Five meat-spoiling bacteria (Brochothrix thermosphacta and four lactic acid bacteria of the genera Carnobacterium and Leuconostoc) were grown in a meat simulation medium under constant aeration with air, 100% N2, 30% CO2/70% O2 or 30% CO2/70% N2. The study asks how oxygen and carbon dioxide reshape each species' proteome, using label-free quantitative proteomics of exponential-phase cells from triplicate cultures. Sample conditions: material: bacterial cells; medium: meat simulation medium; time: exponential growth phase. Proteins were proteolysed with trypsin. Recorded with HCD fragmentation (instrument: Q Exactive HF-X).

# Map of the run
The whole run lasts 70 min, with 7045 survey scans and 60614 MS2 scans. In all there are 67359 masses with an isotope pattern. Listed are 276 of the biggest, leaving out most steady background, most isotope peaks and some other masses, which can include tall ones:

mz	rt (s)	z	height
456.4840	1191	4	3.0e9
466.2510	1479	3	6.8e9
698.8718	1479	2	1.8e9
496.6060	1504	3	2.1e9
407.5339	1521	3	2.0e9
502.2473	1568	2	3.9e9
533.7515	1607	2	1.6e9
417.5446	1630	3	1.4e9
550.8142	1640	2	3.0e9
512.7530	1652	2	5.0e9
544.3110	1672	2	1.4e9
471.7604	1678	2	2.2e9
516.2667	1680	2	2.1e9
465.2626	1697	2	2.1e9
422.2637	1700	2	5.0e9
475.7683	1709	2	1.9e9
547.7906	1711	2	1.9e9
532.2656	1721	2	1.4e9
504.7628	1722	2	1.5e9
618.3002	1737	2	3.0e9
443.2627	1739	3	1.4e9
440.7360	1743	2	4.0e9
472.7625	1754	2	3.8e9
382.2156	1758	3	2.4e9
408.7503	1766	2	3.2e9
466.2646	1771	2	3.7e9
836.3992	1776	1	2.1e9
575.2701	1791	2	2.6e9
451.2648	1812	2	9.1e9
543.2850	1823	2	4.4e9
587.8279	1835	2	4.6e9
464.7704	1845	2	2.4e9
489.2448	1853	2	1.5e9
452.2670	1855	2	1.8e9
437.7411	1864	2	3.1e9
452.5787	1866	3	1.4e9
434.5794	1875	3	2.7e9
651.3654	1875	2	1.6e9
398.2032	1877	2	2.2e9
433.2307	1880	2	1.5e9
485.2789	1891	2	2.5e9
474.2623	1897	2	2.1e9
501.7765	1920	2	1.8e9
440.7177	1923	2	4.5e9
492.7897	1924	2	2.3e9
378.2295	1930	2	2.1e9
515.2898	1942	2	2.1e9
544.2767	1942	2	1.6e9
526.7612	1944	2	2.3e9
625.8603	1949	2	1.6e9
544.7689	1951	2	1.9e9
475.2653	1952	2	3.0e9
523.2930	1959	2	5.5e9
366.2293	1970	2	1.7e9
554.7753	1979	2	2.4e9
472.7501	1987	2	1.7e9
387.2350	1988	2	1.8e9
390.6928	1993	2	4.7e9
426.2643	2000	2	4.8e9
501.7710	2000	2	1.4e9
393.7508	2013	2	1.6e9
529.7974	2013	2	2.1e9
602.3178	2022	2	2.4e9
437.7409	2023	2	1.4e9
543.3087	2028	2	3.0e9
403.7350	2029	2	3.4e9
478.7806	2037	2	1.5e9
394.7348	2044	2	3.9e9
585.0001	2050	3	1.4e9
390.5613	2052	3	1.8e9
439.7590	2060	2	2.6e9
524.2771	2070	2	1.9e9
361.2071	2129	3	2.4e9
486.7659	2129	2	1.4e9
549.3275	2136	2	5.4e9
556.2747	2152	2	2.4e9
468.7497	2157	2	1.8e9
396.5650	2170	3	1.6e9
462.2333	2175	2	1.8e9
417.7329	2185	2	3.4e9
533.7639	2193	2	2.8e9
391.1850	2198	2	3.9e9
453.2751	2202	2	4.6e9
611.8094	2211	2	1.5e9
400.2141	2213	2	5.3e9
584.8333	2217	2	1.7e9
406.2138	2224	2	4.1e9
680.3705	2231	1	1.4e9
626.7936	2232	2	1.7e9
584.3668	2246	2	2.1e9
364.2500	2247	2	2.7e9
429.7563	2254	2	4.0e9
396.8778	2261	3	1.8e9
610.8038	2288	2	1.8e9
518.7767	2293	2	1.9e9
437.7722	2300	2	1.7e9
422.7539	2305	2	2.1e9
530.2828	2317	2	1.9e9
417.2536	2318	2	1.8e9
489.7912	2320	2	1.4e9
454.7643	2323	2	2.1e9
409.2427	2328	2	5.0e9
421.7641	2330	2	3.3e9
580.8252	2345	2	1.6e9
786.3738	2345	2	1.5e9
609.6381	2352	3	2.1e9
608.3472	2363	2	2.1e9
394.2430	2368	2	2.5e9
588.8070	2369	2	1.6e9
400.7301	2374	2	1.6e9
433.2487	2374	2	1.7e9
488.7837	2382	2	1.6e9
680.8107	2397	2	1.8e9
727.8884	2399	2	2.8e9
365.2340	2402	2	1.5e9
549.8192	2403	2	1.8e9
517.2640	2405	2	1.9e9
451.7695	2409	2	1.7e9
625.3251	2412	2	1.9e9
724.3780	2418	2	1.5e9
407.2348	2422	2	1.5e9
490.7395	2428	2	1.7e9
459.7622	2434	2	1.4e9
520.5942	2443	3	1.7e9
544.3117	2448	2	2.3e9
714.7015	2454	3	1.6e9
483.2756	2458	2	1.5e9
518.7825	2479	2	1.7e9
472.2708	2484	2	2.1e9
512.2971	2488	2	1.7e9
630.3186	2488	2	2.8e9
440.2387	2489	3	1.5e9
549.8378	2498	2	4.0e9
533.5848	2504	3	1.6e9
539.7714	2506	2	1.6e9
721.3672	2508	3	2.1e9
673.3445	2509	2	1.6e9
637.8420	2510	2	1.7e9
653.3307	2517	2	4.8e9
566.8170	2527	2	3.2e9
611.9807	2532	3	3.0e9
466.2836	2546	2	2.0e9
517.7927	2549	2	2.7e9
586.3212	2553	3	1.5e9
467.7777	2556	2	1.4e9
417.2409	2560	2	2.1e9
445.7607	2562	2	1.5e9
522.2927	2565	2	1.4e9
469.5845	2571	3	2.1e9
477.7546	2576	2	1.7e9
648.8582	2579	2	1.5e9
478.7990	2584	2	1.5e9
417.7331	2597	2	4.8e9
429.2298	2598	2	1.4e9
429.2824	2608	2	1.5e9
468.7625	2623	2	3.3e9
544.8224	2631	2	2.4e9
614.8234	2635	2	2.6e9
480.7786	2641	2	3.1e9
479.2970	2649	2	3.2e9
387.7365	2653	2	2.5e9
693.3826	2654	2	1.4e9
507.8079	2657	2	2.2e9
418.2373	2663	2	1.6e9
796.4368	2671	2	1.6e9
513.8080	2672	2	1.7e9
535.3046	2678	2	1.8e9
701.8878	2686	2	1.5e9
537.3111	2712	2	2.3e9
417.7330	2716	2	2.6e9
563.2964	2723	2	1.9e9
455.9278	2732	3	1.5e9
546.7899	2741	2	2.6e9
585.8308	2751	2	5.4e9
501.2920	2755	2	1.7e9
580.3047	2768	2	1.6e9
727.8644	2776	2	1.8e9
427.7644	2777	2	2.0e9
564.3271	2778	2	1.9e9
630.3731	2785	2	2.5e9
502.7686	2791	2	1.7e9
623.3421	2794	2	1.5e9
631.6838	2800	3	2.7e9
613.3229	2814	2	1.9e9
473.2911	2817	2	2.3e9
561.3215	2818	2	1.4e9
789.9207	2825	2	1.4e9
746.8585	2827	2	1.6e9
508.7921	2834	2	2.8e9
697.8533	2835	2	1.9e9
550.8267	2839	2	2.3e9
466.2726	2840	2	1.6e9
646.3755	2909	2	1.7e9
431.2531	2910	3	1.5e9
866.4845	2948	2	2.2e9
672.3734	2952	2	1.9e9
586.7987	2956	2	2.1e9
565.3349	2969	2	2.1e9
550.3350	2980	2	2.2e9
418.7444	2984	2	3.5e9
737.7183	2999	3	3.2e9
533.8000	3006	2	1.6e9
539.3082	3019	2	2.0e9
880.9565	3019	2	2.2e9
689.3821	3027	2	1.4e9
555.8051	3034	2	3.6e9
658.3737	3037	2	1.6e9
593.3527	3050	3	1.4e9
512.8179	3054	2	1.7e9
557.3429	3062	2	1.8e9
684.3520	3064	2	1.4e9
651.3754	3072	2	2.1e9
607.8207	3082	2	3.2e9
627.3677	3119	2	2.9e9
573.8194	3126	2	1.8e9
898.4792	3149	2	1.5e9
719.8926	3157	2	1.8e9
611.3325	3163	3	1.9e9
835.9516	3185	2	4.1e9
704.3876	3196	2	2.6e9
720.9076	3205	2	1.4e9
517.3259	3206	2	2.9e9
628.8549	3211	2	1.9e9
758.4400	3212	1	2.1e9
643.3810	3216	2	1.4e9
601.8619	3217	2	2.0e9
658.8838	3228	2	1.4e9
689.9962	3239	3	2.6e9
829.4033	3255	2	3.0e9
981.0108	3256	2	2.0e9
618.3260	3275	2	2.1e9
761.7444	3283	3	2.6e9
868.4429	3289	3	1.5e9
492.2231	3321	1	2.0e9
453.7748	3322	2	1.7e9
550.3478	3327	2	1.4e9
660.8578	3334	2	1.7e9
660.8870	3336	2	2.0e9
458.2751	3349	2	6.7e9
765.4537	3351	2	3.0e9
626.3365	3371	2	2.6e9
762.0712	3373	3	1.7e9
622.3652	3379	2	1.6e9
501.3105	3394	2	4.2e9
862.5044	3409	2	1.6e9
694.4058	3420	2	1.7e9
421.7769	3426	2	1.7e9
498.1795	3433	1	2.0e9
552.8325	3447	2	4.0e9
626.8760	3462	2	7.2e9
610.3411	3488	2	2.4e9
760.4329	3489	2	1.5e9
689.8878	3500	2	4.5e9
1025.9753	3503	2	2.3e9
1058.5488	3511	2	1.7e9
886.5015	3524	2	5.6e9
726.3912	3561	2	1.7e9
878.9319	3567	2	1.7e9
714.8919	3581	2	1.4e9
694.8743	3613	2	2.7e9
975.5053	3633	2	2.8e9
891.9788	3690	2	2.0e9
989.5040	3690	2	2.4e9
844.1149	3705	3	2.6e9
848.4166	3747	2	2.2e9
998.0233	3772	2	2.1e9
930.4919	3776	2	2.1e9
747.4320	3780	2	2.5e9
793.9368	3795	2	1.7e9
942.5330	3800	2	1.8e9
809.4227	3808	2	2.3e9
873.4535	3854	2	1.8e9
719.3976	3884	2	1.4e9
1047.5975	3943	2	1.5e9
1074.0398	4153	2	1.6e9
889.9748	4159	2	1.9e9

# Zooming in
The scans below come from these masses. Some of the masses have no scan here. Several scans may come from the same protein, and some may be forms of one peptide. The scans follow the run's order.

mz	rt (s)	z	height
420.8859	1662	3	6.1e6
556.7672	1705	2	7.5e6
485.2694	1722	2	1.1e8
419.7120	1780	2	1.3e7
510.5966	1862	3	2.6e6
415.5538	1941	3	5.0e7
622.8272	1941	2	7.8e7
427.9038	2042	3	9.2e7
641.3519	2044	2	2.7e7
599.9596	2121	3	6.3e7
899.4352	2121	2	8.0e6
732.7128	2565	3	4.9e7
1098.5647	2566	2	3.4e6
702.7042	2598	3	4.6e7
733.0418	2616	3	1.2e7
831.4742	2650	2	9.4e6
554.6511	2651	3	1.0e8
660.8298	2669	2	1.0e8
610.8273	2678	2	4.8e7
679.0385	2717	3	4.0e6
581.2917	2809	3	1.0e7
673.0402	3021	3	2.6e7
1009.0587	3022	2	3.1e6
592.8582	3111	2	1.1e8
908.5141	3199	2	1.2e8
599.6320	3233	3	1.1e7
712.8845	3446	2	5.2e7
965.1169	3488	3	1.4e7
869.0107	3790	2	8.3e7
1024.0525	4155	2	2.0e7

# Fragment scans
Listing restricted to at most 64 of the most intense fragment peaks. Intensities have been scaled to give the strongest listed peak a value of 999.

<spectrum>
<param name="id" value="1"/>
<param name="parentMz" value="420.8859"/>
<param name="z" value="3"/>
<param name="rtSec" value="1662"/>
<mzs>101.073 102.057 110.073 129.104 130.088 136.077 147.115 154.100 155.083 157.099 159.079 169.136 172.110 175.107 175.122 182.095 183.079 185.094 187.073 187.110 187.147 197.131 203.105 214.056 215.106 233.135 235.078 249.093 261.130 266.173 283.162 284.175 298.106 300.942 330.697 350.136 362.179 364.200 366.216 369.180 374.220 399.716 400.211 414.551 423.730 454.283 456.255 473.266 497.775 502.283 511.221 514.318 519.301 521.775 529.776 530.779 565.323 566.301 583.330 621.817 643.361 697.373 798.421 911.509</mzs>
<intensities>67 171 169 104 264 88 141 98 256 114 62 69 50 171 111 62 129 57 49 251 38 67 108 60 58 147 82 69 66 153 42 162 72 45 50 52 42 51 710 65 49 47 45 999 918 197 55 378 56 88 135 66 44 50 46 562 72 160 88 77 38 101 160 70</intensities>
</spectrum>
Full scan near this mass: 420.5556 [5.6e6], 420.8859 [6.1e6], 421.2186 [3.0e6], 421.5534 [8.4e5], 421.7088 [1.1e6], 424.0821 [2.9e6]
Peptide candidates:
1. TTM[Oxidation]LTNEGIHK	0.99
Fragment ions:
m/z 102.057: immonium E
m/z 110.073: immonium H
m/z 129.104: y1-H2O
m/z 130.088: y1-NH3
m/z 147.115: y1
m/z 185.094: b2-H2O
m/z 203.105: b2
m/z 283.162: y5-H2O^2
m/z 284.175: y2
m/z 362.179: internal TM[Oxidation]L
m/z 399.716: y7^2
m/z 454.283: y4
m/z 456.255: y8^2
m/z 497.775: y9-CH4SO^2
m/z 529.776: y9^2
m/z 565.323: y5-H2O
m/z 566.301: y5-NH3
m/z 583.330: y5
m/z 697.373: y6
m/z 798.421: y7
m/z 911.509: y8

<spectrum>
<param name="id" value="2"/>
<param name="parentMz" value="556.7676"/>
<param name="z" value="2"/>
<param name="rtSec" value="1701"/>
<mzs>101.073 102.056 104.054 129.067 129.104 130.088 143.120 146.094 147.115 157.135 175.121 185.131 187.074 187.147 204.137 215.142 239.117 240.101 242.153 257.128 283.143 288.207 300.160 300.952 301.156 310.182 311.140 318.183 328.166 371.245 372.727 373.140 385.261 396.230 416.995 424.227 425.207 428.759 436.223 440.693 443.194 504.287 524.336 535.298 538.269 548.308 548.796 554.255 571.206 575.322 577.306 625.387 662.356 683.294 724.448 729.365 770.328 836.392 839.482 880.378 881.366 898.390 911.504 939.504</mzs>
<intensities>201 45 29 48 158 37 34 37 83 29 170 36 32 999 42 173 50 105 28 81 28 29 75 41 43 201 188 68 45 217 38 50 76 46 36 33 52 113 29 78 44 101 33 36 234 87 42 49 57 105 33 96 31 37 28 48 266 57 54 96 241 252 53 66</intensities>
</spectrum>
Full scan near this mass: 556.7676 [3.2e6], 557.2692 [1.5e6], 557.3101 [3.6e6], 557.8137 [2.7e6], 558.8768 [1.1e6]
Peptide candidates:
1. TLQSEEDYK	0.99
Fragment ions:
m/z 101.073: immonium Q
m/z 102.056: immonium E
m/z 129.104: y1-H2O
m/z 130.088: y1-NH3
m/z 147.115: y1
m/z 187.147: a2
m/z 215.142: b2
m/z 242.153: internal LQ
m/z 310.182: y2
m/z 425.207: y3
m/z 440.693: y7-H2O^2
m/z 554.255: y4
m/z 683.294: y5
m/z 770.328: y6
m/z 880.378: y7-H2O
m/z 881.366: y7-NH3
m/z 898.390: y7
Apparently also in the isolation window: KYDGLSGDNGSASVNGK [z=3] - y2 204.137, y3 318.183, y5 504.287, y6 575.322, b5 577.306, y7 662.356, b8 836.392

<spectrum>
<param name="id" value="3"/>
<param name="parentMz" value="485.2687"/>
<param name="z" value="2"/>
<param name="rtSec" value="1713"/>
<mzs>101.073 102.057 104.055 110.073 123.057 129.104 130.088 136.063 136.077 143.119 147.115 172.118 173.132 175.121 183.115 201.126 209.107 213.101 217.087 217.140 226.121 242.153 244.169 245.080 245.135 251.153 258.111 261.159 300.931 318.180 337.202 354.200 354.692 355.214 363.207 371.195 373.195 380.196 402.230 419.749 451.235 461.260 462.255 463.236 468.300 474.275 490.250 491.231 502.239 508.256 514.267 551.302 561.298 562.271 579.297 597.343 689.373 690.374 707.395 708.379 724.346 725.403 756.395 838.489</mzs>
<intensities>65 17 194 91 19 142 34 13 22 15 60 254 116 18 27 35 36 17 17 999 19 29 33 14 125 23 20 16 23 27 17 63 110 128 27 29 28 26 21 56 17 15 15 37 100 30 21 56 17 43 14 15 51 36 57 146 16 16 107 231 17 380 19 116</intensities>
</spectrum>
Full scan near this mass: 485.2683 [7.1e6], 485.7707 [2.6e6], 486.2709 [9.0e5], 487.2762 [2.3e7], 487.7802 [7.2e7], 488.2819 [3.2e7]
Peptide candidates:
1. MIQELHAK	0.99
Fragment ions:
m/z 101.073: immonium Q
m/z 102.057: immonium E
m/z 104.055: immonium M
m/z 110.073: immonium H
m/z 129.104: y1-H2O
m/z 130.088: y1-NH3
m/z 147.115: y1
m/z 201.126: y2-NH3
m/z 209.107: internal HA
m/z 217.140: a2
m/z 242.153: internal IQ
m/z 245.135: b2
m/z 251.153: internal LH
m/z 258.111: internal QE
m/z 337.202: y3-H2O
m/z 354.200: y6-H2O^2
m/z 354.692: y6-NH3^2
m/z 355.214: y3
m/z 363.207: y6^2
m/z 371.195: internal IQE
m/z 373.195: b3
m/z 380.196: internal ELH
m/z 419.749: y7^2
m/z 451.235: internal ELHA
m/z 468.300: y4
m/z 502.239: b4
m/z 508.256: internal QELH
m/z 597.343: y5
m/z 707.395: y6-H2O
m/z 708.379: y6-NH3
m/z 725.403: y6
m/z 838.489: y7

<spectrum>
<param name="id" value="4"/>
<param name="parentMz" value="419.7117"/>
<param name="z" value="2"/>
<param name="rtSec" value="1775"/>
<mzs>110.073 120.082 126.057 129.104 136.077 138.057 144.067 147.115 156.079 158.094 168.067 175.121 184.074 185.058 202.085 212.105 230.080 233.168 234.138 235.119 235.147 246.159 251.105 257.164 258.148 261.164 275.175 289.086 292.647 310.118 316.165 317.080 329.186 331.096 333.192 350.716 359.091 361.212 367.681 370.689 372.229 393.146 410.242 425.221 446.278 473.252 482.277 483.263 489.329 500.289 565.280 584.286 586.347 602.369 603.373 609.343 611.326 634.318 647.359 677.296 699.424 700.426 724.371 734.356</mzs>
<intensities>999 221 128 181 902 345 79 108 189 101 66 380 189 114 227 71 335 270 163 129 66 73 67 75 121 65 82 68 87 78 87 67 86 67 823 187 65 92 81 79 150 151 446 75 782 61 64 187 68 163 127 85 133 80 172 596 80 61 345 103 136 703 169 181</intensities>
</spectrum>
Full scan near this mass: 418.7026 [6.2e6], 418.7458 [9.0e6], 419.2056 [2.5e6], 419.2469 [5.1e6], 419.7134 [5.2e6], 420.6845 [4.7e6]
Peptide candidates:
1. NDYLSAR	0.60
2. NDYISAR	0.35
Fragment ions (best match):
m/z 136.077: immonium Y
m/z 158.094: y1-NH3
m/z 175.121: y1
m/z 202.085: a2
m/z 230.080: b2
m/z 246.159: y2
m/z 316.165: y3-NH3
m/z 333.192: y3
m/z 393.146: b3
m/z 446.278: y4
m/z 609.343: y5
m/z 724.371: y6

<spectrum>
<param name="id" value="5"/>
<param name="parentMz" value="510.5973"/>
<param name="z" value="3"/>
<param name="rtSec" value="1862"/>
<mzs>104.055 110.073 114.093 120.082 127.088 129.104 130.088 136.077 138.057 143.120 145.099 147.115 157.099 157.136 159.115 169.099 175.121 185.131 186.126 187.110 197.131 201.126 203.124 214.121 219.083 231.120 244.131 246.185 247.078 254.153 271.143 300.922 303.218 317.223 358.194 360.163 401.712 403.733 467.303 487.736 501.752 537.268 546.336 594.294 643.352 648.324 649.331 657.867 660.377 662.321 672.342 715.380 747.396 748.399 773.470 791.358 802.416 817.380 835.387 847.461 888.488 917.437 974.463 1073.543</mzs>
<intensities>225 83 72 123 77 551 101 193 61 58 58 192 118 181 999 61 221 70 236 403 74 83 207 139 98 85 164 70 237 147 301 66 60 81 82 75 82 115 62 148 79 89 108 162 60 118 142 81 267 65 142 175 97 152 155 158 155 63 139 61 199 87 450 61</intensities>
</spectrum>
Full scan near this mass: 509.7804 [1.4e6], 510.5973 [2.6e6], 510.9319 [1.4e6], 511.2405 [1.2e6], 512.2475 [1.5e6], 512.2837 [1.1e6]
Peptide candidates:
1. SVGVNVGDSPADEKR	0.99
Fragment ions:
m/z 159.115: a2
m/z 169.099: b2-H2O
m/z 175.121: y1
m/z 187.110: b2
m/z 244.131: b3
m/z 271.143: internal GVN
m/z 303.218: y2
m/z 358.194: y6^2
m/z 401.712: y7^2
m/z 487.736: y9^2
m/z 537.268: y10^2
m/z 594.294: y11^2
m/z 672.342: y13^2
m/z 715.380: y6
m/z 802.416: y7
m/z 917.437: y8
m/z 974.463: y9
m/z 1073.543: y10

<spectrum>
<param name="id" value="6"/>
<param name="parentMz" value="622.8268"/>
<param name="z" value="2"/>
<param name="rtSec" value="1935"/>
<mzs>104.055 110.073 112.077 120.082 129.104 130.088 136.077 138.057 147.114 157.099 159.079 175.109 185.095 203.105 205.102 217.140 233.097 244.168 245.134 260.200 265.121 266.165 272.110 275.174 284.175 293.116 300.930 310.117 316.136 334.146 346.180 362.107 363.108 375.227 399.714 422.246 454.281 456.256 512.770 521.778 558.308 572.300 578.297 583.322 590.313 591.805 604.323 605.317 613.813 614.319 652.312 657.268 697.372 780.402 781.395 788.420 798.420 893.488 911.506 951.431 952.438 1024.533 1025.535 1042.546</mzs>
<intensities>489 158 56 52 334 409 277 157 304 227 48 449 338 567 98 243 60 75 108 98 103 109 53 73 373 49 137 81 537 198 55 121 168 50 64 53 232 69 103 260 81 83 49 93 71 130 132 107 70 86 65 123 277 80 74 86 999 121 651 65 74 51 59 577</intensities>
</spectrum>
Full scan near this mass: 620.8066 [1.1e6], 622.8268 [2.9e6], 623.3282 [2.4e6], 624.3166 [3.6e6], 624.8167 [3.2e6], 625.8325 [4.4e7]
Relative to scan 1, the neutral mass is about 16.00 Da lighter. Recurring here: that scan's y2, y4, y5, y6, y7, y7^2, y8 and y8^2. Moved by the same mass, divided by the ion's charge: that scan's y9^2 to 521.778.
Peptide candidates:
1. TTMLTNEGIHK	0.99
Fragment ions:
m/z 104.055: immonium M
m/z 110.073: immonium H
m/z 129.104: y1-H2O
m/z 130.088: y1-NH3
m/z 147.114: y1
m/z 175.109: a2
m/z 185.095: b2-H2O
m/z 203.105: b2
m/z 205.102: internal TM-CO
m/z 217.140: internal ML-CO
m/z 233.097: internal TM
m/z 245.134: internal ML
m/z 266.165: y2-H2O
m/z 284.175: y2
m/z 316.136: b3-H2O
m/z 334.146: b3
m/z 399.714: y7^2
m/z 454.281: y4
m/z 456.256: y8^2
m/z 512.770: y9-H2O^2
m/z 521.778: y9^2
m/z 572.300: y10^2
m/z 583.322: y5
m/z 614.319: prec-NH3^2
m/z 697.372: y6
m/z 780.402: y7-H2O
m/z 781.395: y7-NH3
m/z 798.420: y7
m/z 893.488: y8-H2O
m/z 911.506: y8
m/z 1024.533: y9-H2O
m/z 1025.535: y9-H2O isotope
m/z 1042.546: y9

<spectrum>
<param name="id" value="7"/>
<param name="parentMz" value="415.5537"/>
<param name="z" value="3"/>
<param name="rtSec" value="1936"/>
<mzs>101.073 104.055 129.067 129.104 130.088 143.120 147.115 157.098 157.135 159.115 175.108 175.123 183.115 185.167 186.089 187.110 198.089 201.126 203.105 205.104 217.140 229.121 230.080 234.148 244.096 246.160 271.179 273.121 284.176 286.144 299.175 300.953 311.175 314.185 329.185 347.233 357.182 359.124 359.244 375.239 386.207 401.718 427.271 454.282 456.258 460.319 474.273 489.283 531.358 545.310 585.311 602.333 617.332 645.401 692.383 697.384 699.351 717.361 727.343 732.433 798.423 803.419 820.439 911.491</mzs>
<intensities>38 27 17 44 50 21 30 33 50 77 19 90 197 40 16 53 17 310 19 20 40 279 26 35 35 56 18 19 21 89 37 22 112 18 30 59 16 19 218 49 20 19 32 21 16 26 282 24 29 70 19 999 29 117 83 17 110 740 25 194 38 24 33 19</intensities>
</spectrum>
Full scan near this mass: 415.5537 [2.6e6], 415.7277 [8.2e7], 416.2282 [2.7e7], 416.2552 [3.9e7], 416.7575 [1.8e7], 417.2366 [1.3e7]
Same neutral mass as scan 6, at another charge and at about the same time. Recurring here: scan 6's b2, y1, y2, y4, y7 and y8^2.
Peptide candidates:
1. TTMLTNEGIHK	0.90
Fragment ions:
m/z 104.055: immonium M
m/z 129.104: y1-H2O
m/z 130.088: y1-NH3
m/z 147.115: y1
m/z 175.108: a2
m/z 203.105: b2
m/z 284.176: y2
m/z 454.282: y4
m/z 456.258: y8^2
m/z 798.423: y7

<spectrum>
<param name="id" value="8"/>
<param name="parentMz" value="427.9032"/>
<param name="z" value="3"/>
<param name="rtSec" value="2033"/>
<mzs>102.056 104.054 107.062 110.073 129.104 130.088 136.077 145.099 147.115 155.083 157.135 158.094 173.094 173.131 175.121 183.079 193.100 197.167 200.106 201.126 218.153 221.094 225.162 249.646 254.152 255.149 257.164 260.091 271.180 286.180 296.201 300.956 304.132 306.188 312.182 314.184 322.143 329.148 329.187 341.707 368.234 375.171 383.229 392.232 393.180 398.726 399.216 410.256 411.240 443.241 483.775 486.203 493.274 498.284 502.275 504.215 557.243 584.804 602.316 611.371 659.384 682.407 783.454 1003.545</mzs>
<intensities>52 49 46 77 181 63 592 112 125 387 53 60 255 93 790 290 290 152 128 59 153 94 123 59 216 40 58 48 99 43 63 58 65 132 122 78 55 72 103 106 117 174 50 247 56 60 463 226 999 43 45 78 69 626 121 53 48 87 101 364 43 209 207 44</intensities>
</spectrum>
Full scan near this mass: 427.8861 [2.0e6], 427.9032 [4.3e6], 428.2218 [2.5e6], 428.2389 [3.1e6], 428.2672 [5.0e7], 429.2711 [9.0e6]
Peptide candidates:
1. LSDGLHQAIEAK	0.90
Fragment ions:
m/z 102.056: immonium E
m/z 110.073: immonium H
m/z 129.104: y1-H2O
m/z 130.088: y1-NH3
m/z 147.115: y1
m/z 173.131: a2
m/z 201.126: b2
m/z 218.153: y2
m/z 329.187: y3-H2O
m/z 398.726: y7^2
m/z 483.775: y9^2
m/z 584.804: y11^2
m/z 659.384: y6

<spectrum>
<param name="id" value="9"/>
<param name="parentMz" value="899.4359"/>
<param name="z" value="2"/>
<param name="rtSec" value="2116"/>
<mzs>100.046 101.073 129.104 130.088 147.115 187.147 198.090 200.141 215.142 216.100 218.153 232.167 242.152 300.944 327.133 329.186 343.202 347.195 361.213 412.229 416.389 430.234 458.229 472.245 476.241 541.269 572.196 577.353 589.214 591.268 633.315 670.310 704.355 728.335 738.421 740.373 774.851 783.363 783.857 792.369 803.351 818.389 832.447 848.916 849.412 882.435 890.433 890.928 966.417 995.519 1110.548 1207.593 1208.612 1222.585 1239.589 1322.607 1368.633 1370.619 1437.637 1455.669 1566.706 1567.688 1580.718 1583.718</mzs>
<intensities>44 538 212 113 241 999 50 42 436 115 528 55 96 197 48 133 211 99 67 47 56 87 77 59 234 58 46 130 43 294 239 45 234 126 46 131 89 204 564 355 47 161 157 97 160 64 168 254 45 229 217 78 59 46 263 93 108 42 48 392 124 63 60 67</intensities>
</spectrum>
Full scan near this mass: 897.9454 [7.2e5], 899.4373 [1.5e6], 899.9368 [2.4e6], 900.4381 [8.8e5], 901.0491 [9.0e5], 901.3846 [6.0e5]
Against scan 2, this peptide measures about 685.34 Da heavier. The peaks in common include that scan's b2 and y1. Shifted by that mass: that scan's y2 to 995.519 (y8 here), y3 to 1110.548 (y9 here), y4 to 1239.589 (y10 here), y5 to 1368.633 (y11 here), y6 to 1455.669 (y12 here).
Peptide candidates:
1. TLQSEEDYKIDEEAK	0.99
Fragment ions:
m/z 101.073: immonium Q
m/z 129.104: y1-H2O
m/z 130.088: y1-NH3
m/z 147.115: y1
m/z 187.147: a2
m/z 198.090: internal QS-H2O
m/z 200.141: y2-H2O
m/z 215.142: b2
m/z 216.100: internal QS
m/z 218.153: y2
m/z 242.152: internal LQ
m/z 329.186: y3-H2O
m/z 343.202: b3
m/z 347.195: y3
m/z 412.229: b4-H2O
m/z 430.234: b4
m/z 458.229: y4-H2O
m/z 476.241: y4
m/z 541.269: b5-H2O
m/z 591.268: y5
m/z 670.310: b6-H2O
m/z 704.355: y6
m/z 728.335: y12^2
m/z 783.363: y13-H2O^2
m/z 783.857: y13-NH3^2
m/z 792.369: y13^2
m/z 803.351: b7
m/z 832.447: y7
m/z 848.916: y14^2
m/z 849.412: y14^2 isotope
m/z 890.433: prec-H2O^2
m/z 890.928: prec-NH3^2
m/z 966.417: b8
m/z 995.519: y8
m/z 1110.548: y9
m/z 1207.593: b10
m/z 1239.589: y10
m/z 1368.633: y11
m/z 1437.637: y12-H2O
m/z 1455.669: y12
m/z 1566.706: y13-NH3
m/z 1580.718: b13
m/z 1583.718: y13

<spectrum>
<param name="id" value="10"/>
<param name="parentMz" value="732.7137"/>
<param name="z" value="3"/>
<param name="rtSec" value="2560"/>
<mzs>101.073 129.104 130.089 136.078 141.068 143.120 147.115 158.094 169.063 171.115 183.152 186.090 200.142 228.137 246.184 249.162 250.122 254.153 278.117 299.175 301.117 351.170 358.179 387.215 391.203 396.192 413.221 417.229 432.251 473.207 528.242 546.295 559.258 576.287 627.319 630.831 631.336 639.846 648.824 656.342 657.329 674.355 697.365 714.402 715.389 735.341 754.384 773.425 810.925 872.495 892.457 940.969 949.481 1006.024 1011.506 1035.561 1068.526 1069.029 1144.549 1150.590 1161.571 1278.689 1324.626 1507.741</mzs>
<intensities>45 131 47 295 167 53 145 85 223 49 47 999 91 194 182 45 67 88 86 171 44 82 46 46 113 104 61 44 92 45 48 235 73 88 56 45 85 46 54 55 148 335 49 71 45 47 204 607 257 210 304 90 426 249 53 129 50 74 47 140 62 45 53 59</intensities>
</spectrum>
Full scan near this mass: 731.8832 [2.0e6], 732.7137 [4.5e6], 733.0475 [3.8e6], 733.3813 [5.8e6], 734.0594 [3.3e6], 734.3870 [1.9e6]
Peptide candidates:
1. ANLNYINDKDYVVQNGEVK	0.99
Fragment ions:
m/z 101.073: immonium Q
m/z 129.104: y1-H2O
m/z 130.089: y1-NH3
m/z 136.078: immonium Y
m/z 147.115: y1
m/z 158.094: a2
m/z 169.063: b2-NH3
m/z 186.090: b2
m/z 200.142: internal NL-CO
m/z 228.137: internal NL
m/z 246.184: y2
m/z 250.122: internal NY-CO
m/z 278.117: internal NY
m/z 299.175: b3
m/z 301.117: internal NGE
m/z 358.179: internal NDK
m/z 387.215: y7^2
m/z 391.203: internal LNY
m/z 396.192: b4-NH3
m/z 413.221: b4
m/z 432.251: y4
m/z 473.207: internal NDKD
m/z 546.295: y5
m/z 559.258: b5-NH3
m/z 576.287: b5
m/z 631.336: y11-NH3^2
m/z 639.846: y11^2
m/z 656.342: y6-H2O
m/z 657.329: y6-NH3
m/z 674.355: y6
m/z 697.365: y12^2
m/z 754.384: y13^2
m/z 773.425: y7
m/z 810.925: y14^2
m/z 872.495: y8
m/z 892.457: y15^2
m/z 940.969: y16-NH3^2
m/z 949.481: y16^2
m/z 1006.024: y17^2
m/z 1035.561: y9
m/z 1144.549: b10-NH3
m/z 1150.590: y10
m/z 1161.571: b10
m/z 1278.689: y11
m/z 1324.626: b11

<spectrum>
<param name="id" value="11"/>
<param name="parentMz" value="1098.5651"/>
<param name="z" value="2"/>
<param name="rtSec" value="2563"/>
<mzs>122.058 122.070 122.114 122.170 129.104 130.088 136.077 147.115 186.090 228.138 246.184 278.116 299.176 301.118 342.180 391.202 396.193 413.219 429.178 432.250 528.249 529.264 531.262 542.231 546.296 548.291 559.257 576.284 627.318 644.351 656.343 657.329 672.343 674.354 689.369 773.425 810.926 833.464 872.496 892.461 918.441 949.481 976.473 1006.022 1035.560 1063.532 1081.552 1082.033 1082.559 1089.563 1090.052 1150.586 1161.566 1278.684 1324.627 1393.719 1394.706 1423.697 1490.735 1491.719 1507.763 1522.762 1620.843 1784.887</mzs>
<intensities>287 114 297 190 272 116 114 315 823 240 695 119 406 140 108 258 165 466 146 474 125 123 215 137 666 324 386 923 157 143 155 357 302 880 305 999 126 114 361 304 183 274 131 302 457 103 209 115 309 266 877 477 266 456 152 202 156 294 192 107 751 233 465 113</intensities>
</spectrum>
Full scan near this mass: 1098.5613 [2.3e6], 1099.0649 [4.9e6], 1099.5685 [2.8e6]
The same neutral mass as scan 10, in a different charge state and at about the same time. The peaks in common include that scan's y8, y9, y10, y11, y14^2, y15^2, y16^2 and y17^2.
Peptide candidates:
1. ANLNYINDKDYVVQNGEVK	0.99
Fragment ions:
m/z 129.104: y1-H2O
m/z 130.088: y1-NH3
m/z 136.077: immonium Y
m/z 147.115: y1
m/z 186.090: b2
m/z 228.138: internal NL
m/z 246.184: y2
m/z 278.116: internal NY
m/z 299.176: b3
m/z 301.118: internal NGE
m/z 342.180: internal NLN
m/z 391.202: internal LNY
m/z 396.193: b4-NH3
m/z 413.219: b4
m/z 429.178: internal QNGE
m/z 432.250: y4
m/z 529.264: y5-NH3
m/z 546.296: y5
m/z 548.291: a5
m/z 559.257: b5-NH3
m/z 576.284: b5
m/z 656.343: y6-H2O
m/z 657.329: y6-NH3
m/z 672.343: b6-NH3
m/z 674.354: y6
m/z 689.369: b6
m/z 773.425: y7
m/z 810.926: y14^2
m/z 872.496: y8
m/z 892.461: y15^2
m/z 918.441: b8
m/z 949.481: y16^2
m/z 1006.022: y17^2
m/z 1035.560: y9
m/z 1089.563: prec-H2O^2
m/z 1090.052: prec-NH3^2
m/z 1150.586: y10
m/z 1161.566: b10
m/z 1278.684: y11
m/z 1324.627: b11
m/z 1393.719: y12
m/z 1423.697: b12
m/z 1490.735: y13-NH3
m/z 1507.763: y13
m/z 1522.762: b13
m/z 1620.843: y14

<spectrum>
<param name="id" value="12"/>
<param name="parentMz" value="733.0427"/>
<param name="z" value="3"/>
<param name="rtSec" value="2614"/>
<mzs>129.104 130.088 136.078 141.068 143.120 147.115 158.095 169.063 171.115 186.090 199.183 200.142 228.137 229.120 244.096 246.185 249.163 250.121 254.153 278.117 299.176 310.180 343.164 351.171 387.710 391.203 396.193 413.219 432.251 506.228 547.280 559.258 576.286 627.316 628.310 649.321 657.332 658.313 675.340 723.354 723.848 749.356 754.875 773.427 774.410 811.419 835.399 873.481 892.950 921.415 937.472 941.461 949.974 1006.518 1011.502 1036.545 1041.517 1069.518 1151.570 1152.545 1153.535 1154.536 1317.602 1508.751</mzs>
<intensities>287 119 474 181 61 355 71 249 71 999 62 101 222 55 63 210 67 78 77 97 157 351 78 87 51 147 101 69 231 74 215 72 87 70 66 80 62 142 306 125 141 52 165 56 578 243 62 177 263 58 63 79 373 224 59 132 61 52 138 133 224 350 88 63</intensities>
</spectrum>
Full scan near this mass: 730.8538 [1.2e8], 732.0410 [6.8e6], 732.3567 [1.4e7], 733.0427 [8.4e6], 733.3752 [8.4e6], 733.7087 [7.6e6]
Against scan 10, this peptide measures about 0.99 Da heavier. The peaks in common include that scan's b2, b3, b4, b5, y1, y2 and y4. Shifted by that mass, divided by the ion's charge: that scan's y5 to 547.280, y6 to 675.340, y7 to 774.410, y7^2 to 387.710, y8 to 873.481.
Peptide candidates:
1. ANLNYINDKDYVVQN[Deamidated]GEVK	0.99
Fragment ions:
m/z 129.104: y1-H2O
m/z 130.088: y1-NH3
m/z 136.078: immonium Y
m/z 147.115: y1
m/z 158.095: a2
m/z 169.063: b2-NH3
m/z 186.090: b2
m/z 200.142: internal NL-CO
m/z 228.137: internal NL
m/z 229.120: internal EV
m/z 244.096: internal QN[Deamidated]
m/z 246.185: y2
m/z 250.121: internal NY-CO
m/z 278.117: internal NY
m/z 299.176: b3
m/z 343.164: internal IND
m/z 387.710: y7^2
m/z 391.203: internal LNY
m/z 396.193: b4-NH3
m/z 413.219: b4
m/z 432.251: y4
m/z 506.228: internal YIND
m/z 547.280: y5
m/z 559.258: b5-NH3
m/z 576.286: b5
m/z 657.332: y6-H2O
m/z 658.313: y6-NH3
m/z 675.340: y6
m/z 754.875: y13^2
m/z 774.410: y7
m/z 811.419: y14^2
m/z 873.481: y8
m/z 892.950: y15^2
m/z 941.461: y16-NH3^2
m/z 949.974: y16^2
m/z 1006.518: y17^2
m/z 1036.545: y9
m/z 1151.570: y10
m/z 1508.751: y13

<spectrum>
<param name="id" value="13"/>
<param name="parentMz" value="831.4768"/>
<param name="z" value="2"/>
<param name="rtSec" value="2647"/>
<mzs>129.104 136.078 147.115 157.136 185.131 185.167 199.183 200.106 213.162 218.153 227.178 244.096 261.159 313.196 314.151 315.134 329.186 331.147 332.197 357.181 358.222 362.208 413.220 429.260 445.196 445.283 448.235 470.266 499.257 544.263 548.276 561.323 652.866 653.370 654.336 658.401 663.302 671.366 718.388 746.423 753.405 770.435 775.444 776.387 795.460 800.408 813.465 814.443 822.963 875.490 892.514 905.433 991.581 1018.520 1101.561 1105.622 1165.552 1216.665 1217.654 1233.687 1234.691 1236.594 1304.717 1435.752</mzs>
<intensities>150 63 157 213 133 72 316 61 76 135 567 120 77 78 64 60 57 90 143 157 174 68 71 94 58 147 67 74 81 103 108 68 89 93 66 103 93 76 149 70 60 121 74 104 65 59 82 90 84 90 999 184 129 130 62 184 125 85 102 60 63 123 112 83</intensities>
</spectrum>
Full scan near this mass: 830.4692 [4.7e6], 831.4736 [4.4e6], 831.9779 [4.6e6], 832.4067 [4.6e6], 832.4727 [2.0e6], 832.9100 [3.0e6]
Peptide candidates:
1. ILMAQNVPHNVLNAK	0.99
Fragment ions:
m/z 129.104: y1-H2O
m/z 147.115: y1
m/z 185.167: internal VL-CO
m/z 199.183: a2
m/z 200.106: internal AQ
m/z 213.162: internal VL
m/z 218.153: y2
m/z 227.178: b2
m/z 314.151: internal AQN
m/z 331.147: internal MAQ
m/z 332.197: y3
m/z 358.222: b3
m/z 413.220: internal AQNV
m/z 429.260: b4
m/z 445.196: internal MAQN
m/z 445.283: y4
m/z 448.235: internal NVPH
m/z 561.323: internal PHNVL
m/z 652.866: y12^2
m/z 653.370: y12^2 isotope
m/z 654.336: b6-NH3
m/z 658.401: y6
m/z 671.366: b6
m/z 718.388: y13^2
m/z 753.405: b7-NH3
m/z 770.435: b7
m/z 795.460: y7
m/z 822.963: prec-NH3^2
m/z 875.490: y8-NH3
m/z 892.514: y8
m/z 991.581: y9
m/z 1101.561: b10-NH3
m/z 1105.622: y10
m/z 1216.665: y11-NH3
m/z 1217.654: b11
m/z 1233.687: y11
m/z 1234.691: y11 isotope
m/z 1304.717: y12
Apparently also in the isolation window: AIDQAM[Oxidation]IELDGTENK [z=2] - b2 185.131, y2 261.159, b5 499.257, y5 548.276, y6 663.302, y7 776.387, y8 905.433, y9 1018.520, y10 1165.552, y11 1236.594

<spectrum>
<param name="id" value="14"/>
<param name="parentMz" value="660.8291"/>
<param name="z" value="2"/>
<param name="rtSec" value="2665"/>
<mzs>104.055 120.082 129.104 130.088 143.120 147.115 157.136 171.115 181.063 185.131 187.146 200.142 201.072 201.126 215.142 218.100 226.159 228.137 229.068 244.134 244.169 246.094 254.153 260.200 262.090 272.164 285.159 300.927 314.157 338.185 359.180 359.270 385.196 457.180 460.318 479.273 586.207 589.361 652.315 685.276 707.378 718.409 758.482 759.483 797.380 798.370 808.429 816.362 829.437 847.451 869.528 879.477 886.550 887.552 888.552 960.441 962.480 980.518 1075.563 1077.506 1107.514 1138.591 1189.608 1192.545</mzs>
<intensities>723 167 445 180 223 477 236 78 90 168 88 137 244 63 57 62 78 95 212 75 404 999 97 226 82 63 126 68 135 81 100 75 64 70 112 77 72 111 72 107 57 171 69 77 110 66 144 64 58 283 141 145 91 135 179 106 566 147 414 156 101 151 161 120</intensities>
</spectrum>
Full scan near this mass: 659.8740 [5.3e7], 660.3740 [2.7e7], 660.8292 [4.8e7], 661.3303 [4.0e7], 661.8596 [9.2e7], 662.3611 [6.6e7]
Peptide candidates:
1. MNLDEEETVIK	0.99
Fragment ions:
m/z 104.055: immonium M
m/z 129.104: y1-H2O
m/z 130.088: y1-NH3
m/z 147.115: y1
m/z 200.142: internal NL-CO
m/z 201.126: internal TV
m/z 218.100: a2
m/z 228.137: internal NL
m/z 229.068: b2-NH3
m/z 246.094: b2
m/z 260.200: y2
m/z 359.180: b3
m/z 359.270: y3
m/z 457.180: b4-NH3
m/z 460.318: y4
m/z 589.361: y5
m/z 652.315: prec-NH3^2
m/z 718.409: y6
m/z 829.437: y7-H2O
m/z 847.451: y7
m/z 962.480: y8
m/z 1075.563: y9
m/z 1189.608: y10

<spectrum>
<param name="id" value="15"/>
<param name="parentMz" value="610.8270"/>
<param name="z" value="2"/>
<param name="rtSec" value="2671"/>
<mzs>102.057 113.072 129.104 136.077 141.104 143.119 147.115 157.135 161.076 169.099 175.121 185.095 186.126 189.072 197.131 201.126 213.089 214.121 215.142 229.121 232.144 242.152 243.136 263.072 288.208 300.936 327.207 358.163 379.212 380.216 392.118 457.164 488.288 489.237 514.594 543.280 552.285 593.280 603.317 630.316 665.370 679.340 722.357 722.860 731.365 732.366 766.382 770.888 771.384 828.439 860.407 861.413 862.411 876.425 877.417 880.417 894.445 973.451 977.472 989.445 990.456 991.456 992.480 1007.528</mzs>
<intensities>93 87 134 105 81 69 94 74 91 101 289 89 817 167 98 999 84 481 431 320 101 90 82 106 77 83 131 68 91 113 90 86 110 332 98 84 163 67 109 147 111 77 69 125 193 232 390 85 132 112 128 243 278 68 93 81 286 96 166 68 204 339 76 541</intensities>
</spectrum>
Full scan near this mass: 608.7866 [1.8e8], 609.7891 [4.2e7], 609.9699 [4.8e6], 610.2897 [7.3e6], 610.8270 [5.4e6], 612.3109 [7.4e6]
Peptide candidates:
1. NVLQYDDVVR	0.99
Fragment ions:
m/z 136.077: immonium Y
m/z 175.121: y1
m/z 186.126: a2
m/z 214.121: b2
m/z 327.207: b3
m/z 488.288: y4
m/z 603.317: y5
m/z 766.382: y6
m/z 876.425: y7-H2O
m/z 877.417: y7-NH3
m/z 894.445: y7
m/z 1007.528: y8
Apparently also in the isolation window: M[Oxidation]DEYIFTER [z=2] - b2 263.072, b3 392.118, y4 552.285, y5 665.370, y6 828.439

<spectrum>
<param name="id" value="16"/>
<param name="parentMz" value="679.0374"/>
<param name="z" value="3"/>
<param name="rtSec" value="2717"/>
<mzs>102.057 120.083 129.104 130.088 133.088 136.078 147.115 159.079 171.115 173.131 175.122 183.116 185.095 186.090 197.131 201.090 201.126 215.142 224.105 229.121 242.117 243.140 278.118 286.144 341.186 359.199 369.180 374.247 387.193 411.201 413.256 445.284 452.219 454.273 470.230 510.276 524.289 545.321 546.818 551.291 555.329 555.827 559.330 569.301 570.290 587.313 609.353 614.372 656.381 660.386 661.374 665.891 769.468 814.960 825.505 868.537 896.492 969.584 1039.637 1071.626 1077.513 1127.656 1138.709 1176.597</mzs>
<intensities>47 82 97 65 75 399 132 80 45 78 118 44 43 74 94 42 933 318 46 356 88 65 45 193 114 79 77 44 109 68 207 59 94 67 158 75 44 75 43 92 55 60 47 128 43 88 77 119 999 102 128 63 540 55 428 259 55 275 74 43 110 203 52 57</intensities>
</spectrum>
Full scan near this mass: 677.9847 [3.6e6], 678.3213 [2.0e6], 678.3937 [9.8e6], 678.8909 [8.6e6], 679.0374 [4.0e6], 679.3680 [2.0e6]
Peptide candidates:
1. EIYN[Deamidated]M[Oxidation]EVVTIPTNRPIK at M+1	0.50
2. EIYNM[Oxidation]EVVTIPTNRPIK at M+2	0.20
Fragment ions (best match):
m/z 102.057: a1
m/z 129.104: y1-H2O
m/z 130.088: y1-NH3
m/z 136.078: immonium Y
m/z 147.115: y1
m/z 215.142: a2
m/z 243.140: b2
m/z 413.256: y7^2
m/z 825.505: y7
m/z 1039.637: y9
m/z 1138.709: y10

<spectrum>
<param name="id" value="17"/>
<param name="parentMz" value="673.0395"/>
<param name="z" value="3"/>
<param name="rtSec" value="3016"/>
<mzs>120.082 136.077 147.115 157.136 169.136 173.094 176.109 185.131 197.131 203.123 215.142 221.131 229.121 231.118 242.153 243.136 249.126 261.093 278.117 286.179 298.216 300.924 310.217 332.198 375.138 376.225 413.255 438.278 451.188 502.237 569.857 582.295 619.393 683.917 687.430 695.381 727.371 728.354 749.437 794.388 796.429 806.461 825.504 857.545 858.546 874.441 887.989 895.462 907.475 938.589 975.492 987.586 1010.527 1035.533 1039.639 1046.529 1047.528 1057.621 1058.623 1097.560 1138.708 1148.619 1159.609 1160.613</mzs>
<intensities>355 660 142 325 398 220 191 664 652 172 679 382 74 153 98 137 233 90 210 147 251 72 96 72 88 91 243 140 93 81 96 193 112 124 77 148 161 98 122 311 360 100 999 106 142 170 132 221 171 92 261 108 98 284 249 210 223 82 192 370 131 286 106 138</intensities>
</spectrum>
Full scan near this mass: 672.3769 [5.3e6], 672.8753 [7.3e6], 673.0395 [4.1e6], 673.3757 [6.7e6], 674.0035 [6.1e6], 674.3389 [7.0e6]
Peptide candidates:
1. EIYNMEVVTIPTNRPIK	0.99
Fragment ions:
m/z 136.077: immonium Y
m/z 147.115: y1
m/z 215.142: a2
m/z 243.136: b2
m/z 375.138: internal NME
m/z 413.255: y7^2
m/z 502.237: b4-H2O
m/z 569.857: y10^2
m/z 619.393: y11^2
m/z 683.917: y12^2
m/z 749.437: y13^2
m/z 806.461: y14^2
m/z 825.504: y7
m/z 887.989: y15^2
m/z 938.589: y8
m/z 1039.639: y9
m/z 1138.708: y10
Apparently also in the isolation window: IALATFSTYTQK [z=2] - b2 185.131, b3 298.216, y3 376.225, y6 727.371, y7 874.441, y8 975.492, y9 1046.529, y10 1159.609

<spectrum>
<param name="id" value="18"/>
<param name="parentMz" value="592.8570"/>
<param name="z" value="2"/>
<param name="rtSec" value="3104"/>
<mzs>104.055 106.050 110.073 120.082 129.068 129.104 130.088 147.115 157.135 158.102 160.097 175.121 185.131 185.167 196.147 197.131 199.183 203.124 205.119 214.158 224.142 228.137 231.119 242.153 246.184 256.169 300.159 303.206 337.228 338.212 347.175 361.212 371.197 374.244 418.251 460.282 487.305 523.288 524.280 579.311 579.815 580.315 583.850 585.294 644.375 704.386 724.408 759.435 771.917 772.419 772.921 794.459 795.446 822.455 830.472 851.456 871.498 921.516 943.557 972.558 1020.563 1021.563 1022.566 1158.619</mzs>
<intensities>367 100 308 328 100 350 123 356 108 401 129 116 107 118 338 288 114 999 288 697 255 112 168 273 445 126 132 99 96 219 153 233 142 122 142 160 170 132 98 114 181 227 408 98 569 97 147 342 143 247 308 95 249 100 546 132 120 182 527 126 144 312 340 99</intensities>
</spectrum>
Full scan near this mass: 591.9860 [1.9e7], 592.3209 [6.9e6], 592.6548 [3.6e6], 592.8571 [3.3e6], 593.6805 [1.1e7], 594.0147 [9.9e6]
Peptide candidates:
1. QIIADALVDVK	0.99
Fragment ions:
m/z 129.104: y1-H2O
m/z 130.088: y1-NH3
m/z 147.115: y1
m/z 214.158: a2
m/z 224.142: b2-H2O
m/z 242.153: b2
m/z 246.184: y2
m/z 300.159: internal IAD
m/z 337.228: b3-H2O
m/z 338.212: b3-NH3
m/z 361.212: y3
m/z 371.197: internal IADA
m/z 460.282: y4
m/z 524.280: b5-NH3
m/z 583.850: prec-H2O^2
m/z 759.435: y7
m/z 830.472: y8
m/z 921.516: b9-H2O
m/z 943.557: y9
m/z 1021.563: b10-NH3
m/z 1022.566: b10-NH3 isotope

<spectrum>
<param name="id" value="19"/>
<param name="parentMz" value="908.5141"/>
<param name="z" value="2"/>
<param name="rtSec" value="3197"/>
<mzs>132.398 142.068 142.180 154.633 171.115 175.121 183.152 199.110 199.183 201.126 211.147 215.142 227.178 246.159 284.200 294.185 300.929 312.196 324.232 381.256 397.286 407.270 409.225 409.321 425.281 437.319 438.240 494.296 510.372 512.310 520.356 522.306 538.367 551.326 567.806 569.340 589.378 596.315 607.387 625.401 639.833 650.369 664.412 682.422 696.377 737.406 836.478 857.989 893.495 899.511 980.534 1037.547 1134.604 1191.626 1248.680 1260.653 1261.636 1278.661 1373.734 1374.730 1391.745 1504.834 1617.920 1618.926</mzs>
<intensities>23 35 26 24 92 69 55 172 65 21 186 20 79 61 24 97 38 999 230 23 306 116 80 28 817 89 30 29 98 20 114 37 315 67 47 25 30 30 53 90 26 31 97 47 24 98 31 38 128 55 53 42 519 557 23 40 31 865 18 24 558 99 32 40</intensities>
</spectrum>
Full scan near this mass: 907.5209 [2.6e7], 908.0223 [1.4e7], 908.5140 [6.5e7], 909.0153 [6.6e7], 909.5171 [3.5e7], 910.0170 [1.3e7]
Peptide candidates:
1. TPLIISGPGSGVSQLYAR	0.99
Fragment ions:
m/z 171.115: a2
m/z 175.121: y1
m/z 183.152: internal PL-CO
m/z 199.110: b2
m/z 199.183: internal LI-CO
m/z 201.126: internal IS
m/z 211.147: internal PL
m/z 227.178: internal LI
m/z 246.159: y2
m/z 284.200: a3
m/z 294.185: b3-H2O
m/z 312.196: b3
m/z 324.232: internal PLI
m/z 397.286: a4
m/z 407.270: b4-H2O
m/z 409.225: y3
m/z 425.281: b4
m/z 437.319: internal PLII
m/z 510.372: a5
m/z 520.356: b5-H2O
m/z 522.306: y4
m/z 538.367: b5
m/z 567.806: y11^2
m/z 596.315: y12^2
m/z 607.387: b6-H2O
m/z 625.401: b6
m/z 639.833: y13^2
m/z 650.369: y5
m/z 664.412: b7-H2O
m/z 682.422: b7
m/z 696.377: y14^2
m/z 737.406: y6
m/z 836.478: y7
m/z 857.989: y17^2
m/z 893.495: y8
m/z 899.511: prec-H2O^2
m/z 1037.547: y10
m/z 1134.604: y11
m/z 1191.626: y12
m/z 1260.653: y13-H2O
m/z 1261.636: y13-NH3
m/z 1278.661: y13
m/z 1373.734: y14-H2O
m/z 1374.730: y14-NH3
m/z 1391.745: y14
m/z 1504.834: y15
m/z 1617.920: y16
m/z 1618.926: y16 isotope

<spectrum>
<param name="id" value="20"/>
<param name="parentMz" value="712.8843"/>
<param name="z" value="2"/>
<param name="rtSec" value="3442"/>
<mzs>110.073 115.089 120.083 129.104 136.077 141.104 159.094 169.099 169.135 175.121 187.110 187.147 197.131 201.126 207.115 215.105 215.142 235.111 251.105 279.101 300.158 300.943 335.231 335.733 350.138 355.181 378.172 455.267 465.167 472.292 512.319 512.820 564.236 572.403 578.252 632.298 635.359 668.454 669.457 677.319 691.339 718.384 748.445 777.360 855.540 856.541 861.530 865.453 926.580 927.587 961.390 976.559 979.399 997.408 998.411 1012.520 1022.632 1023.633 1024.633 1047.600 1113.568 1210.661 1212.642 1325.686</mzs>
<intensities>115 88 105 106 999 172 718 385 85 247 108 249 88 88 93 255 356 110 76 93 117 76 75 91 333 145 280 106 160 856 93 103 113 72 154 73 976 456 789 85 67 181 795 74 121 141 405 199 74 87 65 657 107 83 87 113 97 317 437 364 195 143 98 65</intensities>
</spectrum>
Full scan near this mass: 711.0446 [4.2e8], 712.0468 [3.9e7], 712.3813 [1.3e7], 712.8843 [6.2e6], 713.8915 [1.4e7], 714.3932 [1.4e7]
Peptide candidates:
1. VDYADLLYPSIR	0.99
Fragment ions:
m/z 136.077: immonium Y
m/z 175.121: y1
m/z 187.110: a2
m/z 201.126: internal SI
m/z 207.115: internal YA-CO
m/z 215.105: b2
m/z 235.111: internal YA
m/z 251.105: internal DY-CO
m/z 279.101: internal DY
m/z 300.158: internal ADL
m/z 350.138: internal DYA
m/z 378.172: b3
m/z 455.267: y4-NH3
m/z 465.167: internal DYAD
m/z 472.292: y4
m/z 564.236: b5
m/z 635.359: y5
m/z 677.319: b6
m/z 748.445: y6
m/z 861.530: y7
m/z 976.559: y8
m/z 1047.600: y9
m/z 1210.661: y10
m/z 1325.686: y11

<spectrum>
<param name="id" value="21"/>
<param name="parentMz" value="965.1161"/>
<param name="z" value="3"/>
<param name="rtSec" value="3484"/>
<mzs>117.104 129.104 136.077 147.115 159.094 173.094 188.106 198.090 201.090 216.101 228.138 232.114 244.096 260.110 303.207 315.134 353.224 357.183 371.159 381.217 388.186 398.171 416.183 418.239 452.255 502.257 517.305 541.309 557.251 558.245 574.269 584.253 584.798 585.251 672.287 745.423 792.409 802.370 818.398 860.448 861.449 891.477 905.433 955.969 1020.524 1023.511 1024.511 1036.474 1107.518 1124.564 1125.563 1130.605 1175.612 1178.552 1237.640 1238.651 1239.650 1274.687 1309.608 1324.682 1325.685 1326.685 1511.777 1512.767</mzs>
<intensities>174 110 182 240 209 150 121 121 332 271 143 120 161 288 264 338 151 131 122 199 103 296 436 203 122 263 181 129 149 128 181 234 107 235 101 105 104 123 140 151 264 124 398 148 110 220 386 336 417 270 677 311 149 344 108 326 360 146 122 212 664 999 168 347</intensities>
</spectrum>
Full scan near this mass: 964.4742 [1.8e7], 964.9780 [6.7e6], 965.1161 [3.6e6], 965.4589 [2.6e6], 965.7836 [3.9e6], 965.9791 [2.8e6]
Peptide candidates:
1. LNHIADQVESYADQMAAMSDDELQAK	0.90
Fragment ions:
m/z 129.104: y1-H2O
m/z 136.077: immonium Y
m/z 147.115: y1
m/z 228.138: b2
m/z 502.257: b9-NH3^2
m/z 792.409: b7
m/z 818.398: y7
m/z 891.477: b8
m/z 905.433: y8
m/z 1020.524: b9
m/z 1036.474: y9
m/z 1107.518: y10
m/z 1178.552: y11

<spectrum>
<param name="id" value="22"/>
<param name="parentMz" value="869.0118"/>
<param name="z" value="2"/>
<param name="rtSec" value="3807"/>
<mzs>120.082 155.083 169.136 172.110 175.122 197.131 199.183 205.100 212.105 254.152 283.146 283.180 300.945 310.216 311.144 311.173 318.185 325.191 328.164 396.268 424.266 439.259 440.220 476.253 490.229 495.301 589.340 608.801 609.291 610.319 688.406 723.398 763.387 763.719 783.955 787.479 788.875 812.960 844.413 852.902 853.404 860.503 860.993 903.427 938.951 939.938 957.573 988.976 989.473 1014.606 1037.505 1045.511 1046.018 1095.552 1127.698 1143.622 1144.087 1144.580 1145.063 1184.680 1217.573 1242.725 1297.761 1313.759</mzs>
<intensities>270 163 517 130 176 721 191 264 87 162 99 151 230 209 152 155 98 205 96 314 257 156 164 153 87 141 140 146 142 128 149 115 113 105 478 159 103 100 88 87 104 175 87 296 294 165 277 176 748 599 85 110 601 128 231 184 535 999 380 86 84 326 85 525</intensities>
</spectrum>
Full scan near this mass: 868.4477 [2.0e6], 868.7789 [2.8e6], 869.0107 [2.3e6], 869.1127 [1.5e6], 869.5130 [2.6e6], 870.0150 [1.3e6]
Peptide candidates:
1. LGPGVADLGGLVVIATER	0.99
Fragment ions:
m/z 175.122: y1
m/z 212.105: internal GPG
m/z 254.152: internal PGV
m/z 311.173: internal GPGV
m/z 325.191: b4
m/z 396.268: a5
m/z 424.266: b5
m/z 440.220: internal PGVAD
m/z 476.253: y4
m/z 495.301: b6
m/z 589.340: y5
m/z 610.319: b7
m/z 688.406: y6
m/z 783.955: y16^2
m/z 787.479: y7
m/z 860.503: prec-NH3^2
m/z 957.573: y9
m/z 1014.606: y10
m/z 1127.698: y11
m/z 1242.725: y12
m/z 1313.759: y13
Apparently also in the isolation window: QAQILQVIQLLNNDK [z=2] - b3 328.164, y4 490.229, y10 1184.680, y11 1297.761

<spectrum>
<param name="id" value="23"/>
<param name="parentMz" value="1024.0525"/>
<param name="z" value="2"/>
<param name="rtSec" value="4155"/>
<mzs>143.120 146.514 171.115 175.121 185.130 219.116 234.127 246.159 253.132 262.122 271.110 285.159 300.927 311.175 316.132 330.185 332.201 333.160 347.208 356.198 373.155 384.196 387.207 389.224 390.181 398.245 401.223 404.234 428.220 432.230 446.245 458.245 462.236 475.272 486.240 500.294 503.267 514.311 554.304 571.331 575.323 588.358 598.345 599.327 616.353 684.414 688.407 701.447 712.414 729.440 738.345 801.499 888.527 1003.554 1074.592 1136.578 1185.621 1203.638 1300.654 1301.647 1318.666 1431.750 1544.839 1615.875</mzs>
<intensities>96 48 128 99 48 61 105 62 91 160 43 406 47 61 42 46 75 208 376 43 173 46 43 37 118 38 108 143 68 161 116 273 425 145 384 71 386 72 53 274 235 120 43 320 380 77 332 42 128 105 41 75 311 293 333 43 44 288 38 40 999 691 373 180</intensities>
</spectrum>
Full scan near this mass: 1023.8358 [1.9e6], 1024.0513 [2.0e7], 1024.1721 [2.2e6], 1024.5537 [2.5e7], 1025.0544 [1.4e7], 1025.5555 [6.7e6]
Peptide candidates:
1. GLNFALIDEADSILIDTAR	0.99
Fragment ions:
m/z 143.120: a2
m/z 171.115: b2
m/z 175.121: y1
m/z 185.130: internal AL
m/z 219.116: internal FA
m/z 234.127: internal NF-CO
m/z 246.159: y2
m/z 262.122: internal NF
m/z 285.159: b3
m/z 330.185: y3-NH3
m/z 332.201: internal FAL
m/z 333.160: internal NFA
m/z 347.208: y3
m/z 404.234: a4
m/z 432.230: b4
m/z 446.245: internal LNFA
m/z 462.236: y4
m/z 475.272: a5
m/z 486.240: b5-NH3
m/z 503.267: b5
m/z 575.323: y5
m/z 588.358: a6
m/z 598.345: b6-H2O
m/z 599.327: b6-NH3
m/z 616.353: b6
m/z 688.407: y6
m/z 701.447: a7
m/z 712.414: b7-NH3
m/z 729.440: b7
m/z 801.499: y7
m/z 888.527: y8
m/z 1003.554: y9
m/z 1074.592: y10
m/z 1185.621: y11-H2O
m/z 1203.638: y11
m/z 1300.654: y12-H2O
m/z 1301.647: y12-NH3
m/z 1318.666: y12
m/z 1431.750: y13
m/z 1544.839: y14
m/z 1615.875: y15

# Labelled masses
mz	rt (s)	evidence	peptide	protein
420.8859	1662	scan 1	TTM[Oxidation]LTNEGIHK	secA
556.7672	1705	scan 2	TLQSEEDYK	secA
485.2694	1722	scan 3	MIQELHAK	secA
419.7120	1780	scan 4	NDYLSAR (I or L uncertain)	secA
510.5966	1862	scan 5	SVGVNVGDSPADEKR	secA
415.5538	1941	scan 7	TTMLTNEGIHK	secA
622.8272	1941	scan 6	TTMLTNEGIHK	secA
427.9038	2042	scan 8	LSDGLHQAIEAK	secA
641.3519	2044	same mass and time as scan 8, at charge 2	LSDGLHQAIEAK	secA
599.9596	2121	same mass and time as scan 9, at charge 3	TLQSEEDYKIDEEAK	secA
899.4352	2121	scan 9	TLQSEEDYKIDEEAK	secA
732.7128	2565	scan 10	ANLNYINDKDYVVQNGEVK	secA
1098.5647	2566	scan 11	ANLNYINDKDYVVQNGEVK	secA
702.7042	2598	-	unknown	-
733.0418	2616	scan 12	ANLNYINDKDYVVQN[Deamidated]GEVK	secA
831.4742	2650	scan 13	ILMAQNVPHNVLNAK	secA
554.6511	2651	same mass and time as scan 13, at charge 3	ILMAQNVPHNVLNAK	secA
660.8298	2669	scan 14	MNLDEEETVIK	secA
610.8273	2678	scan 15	NVLQYDDVVR	secA
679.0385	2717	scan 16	EIYN[Deamidated]M[Oxidation]EVVTIPTNRPIK at M+1 (uncertain)	secA, if the peptide is right
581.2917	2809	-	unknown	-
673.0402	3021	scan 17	EIYNMEVVTIPTNRPIK	secA
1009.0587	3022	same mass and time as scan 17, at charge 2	EIYNMEVVTIPTNRPIK	secA
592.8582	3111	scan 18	QIIADALVDVK	secA
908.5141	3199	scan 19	TPLIISGPGSGVSQLYAR	secA
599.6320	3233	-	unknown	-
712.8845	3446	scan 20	VDYADLLYPSIR	secA
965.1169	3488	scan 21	LNHIADQVESYADQMAAMSDDELQAK	secA
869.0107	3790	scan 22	LGPGVADLGGLVVIATER	secA
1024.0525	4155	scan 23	GLNFALIDEADSILIDTAR	secA

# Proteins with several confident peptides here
- Scans 1, 2, 3, 4, 5, 6, 7, 8, 9, 10, 11, 12, 13, 14, 15, 17, 18, 19, 20, 21, 22 and 23: 18 peptides of Protein translocase subunit SecA (secA, A0A9Q3SWW6). These scans cover residues 19-44, 50-60, 145-151, 166-180, 216-252, 259-284, 312-330, 345-356, 399-415, 417-428, 437-444, 464-478, 511-528, 577-587 and 612-621 of its 804 residues. Scan 16 may belong here too.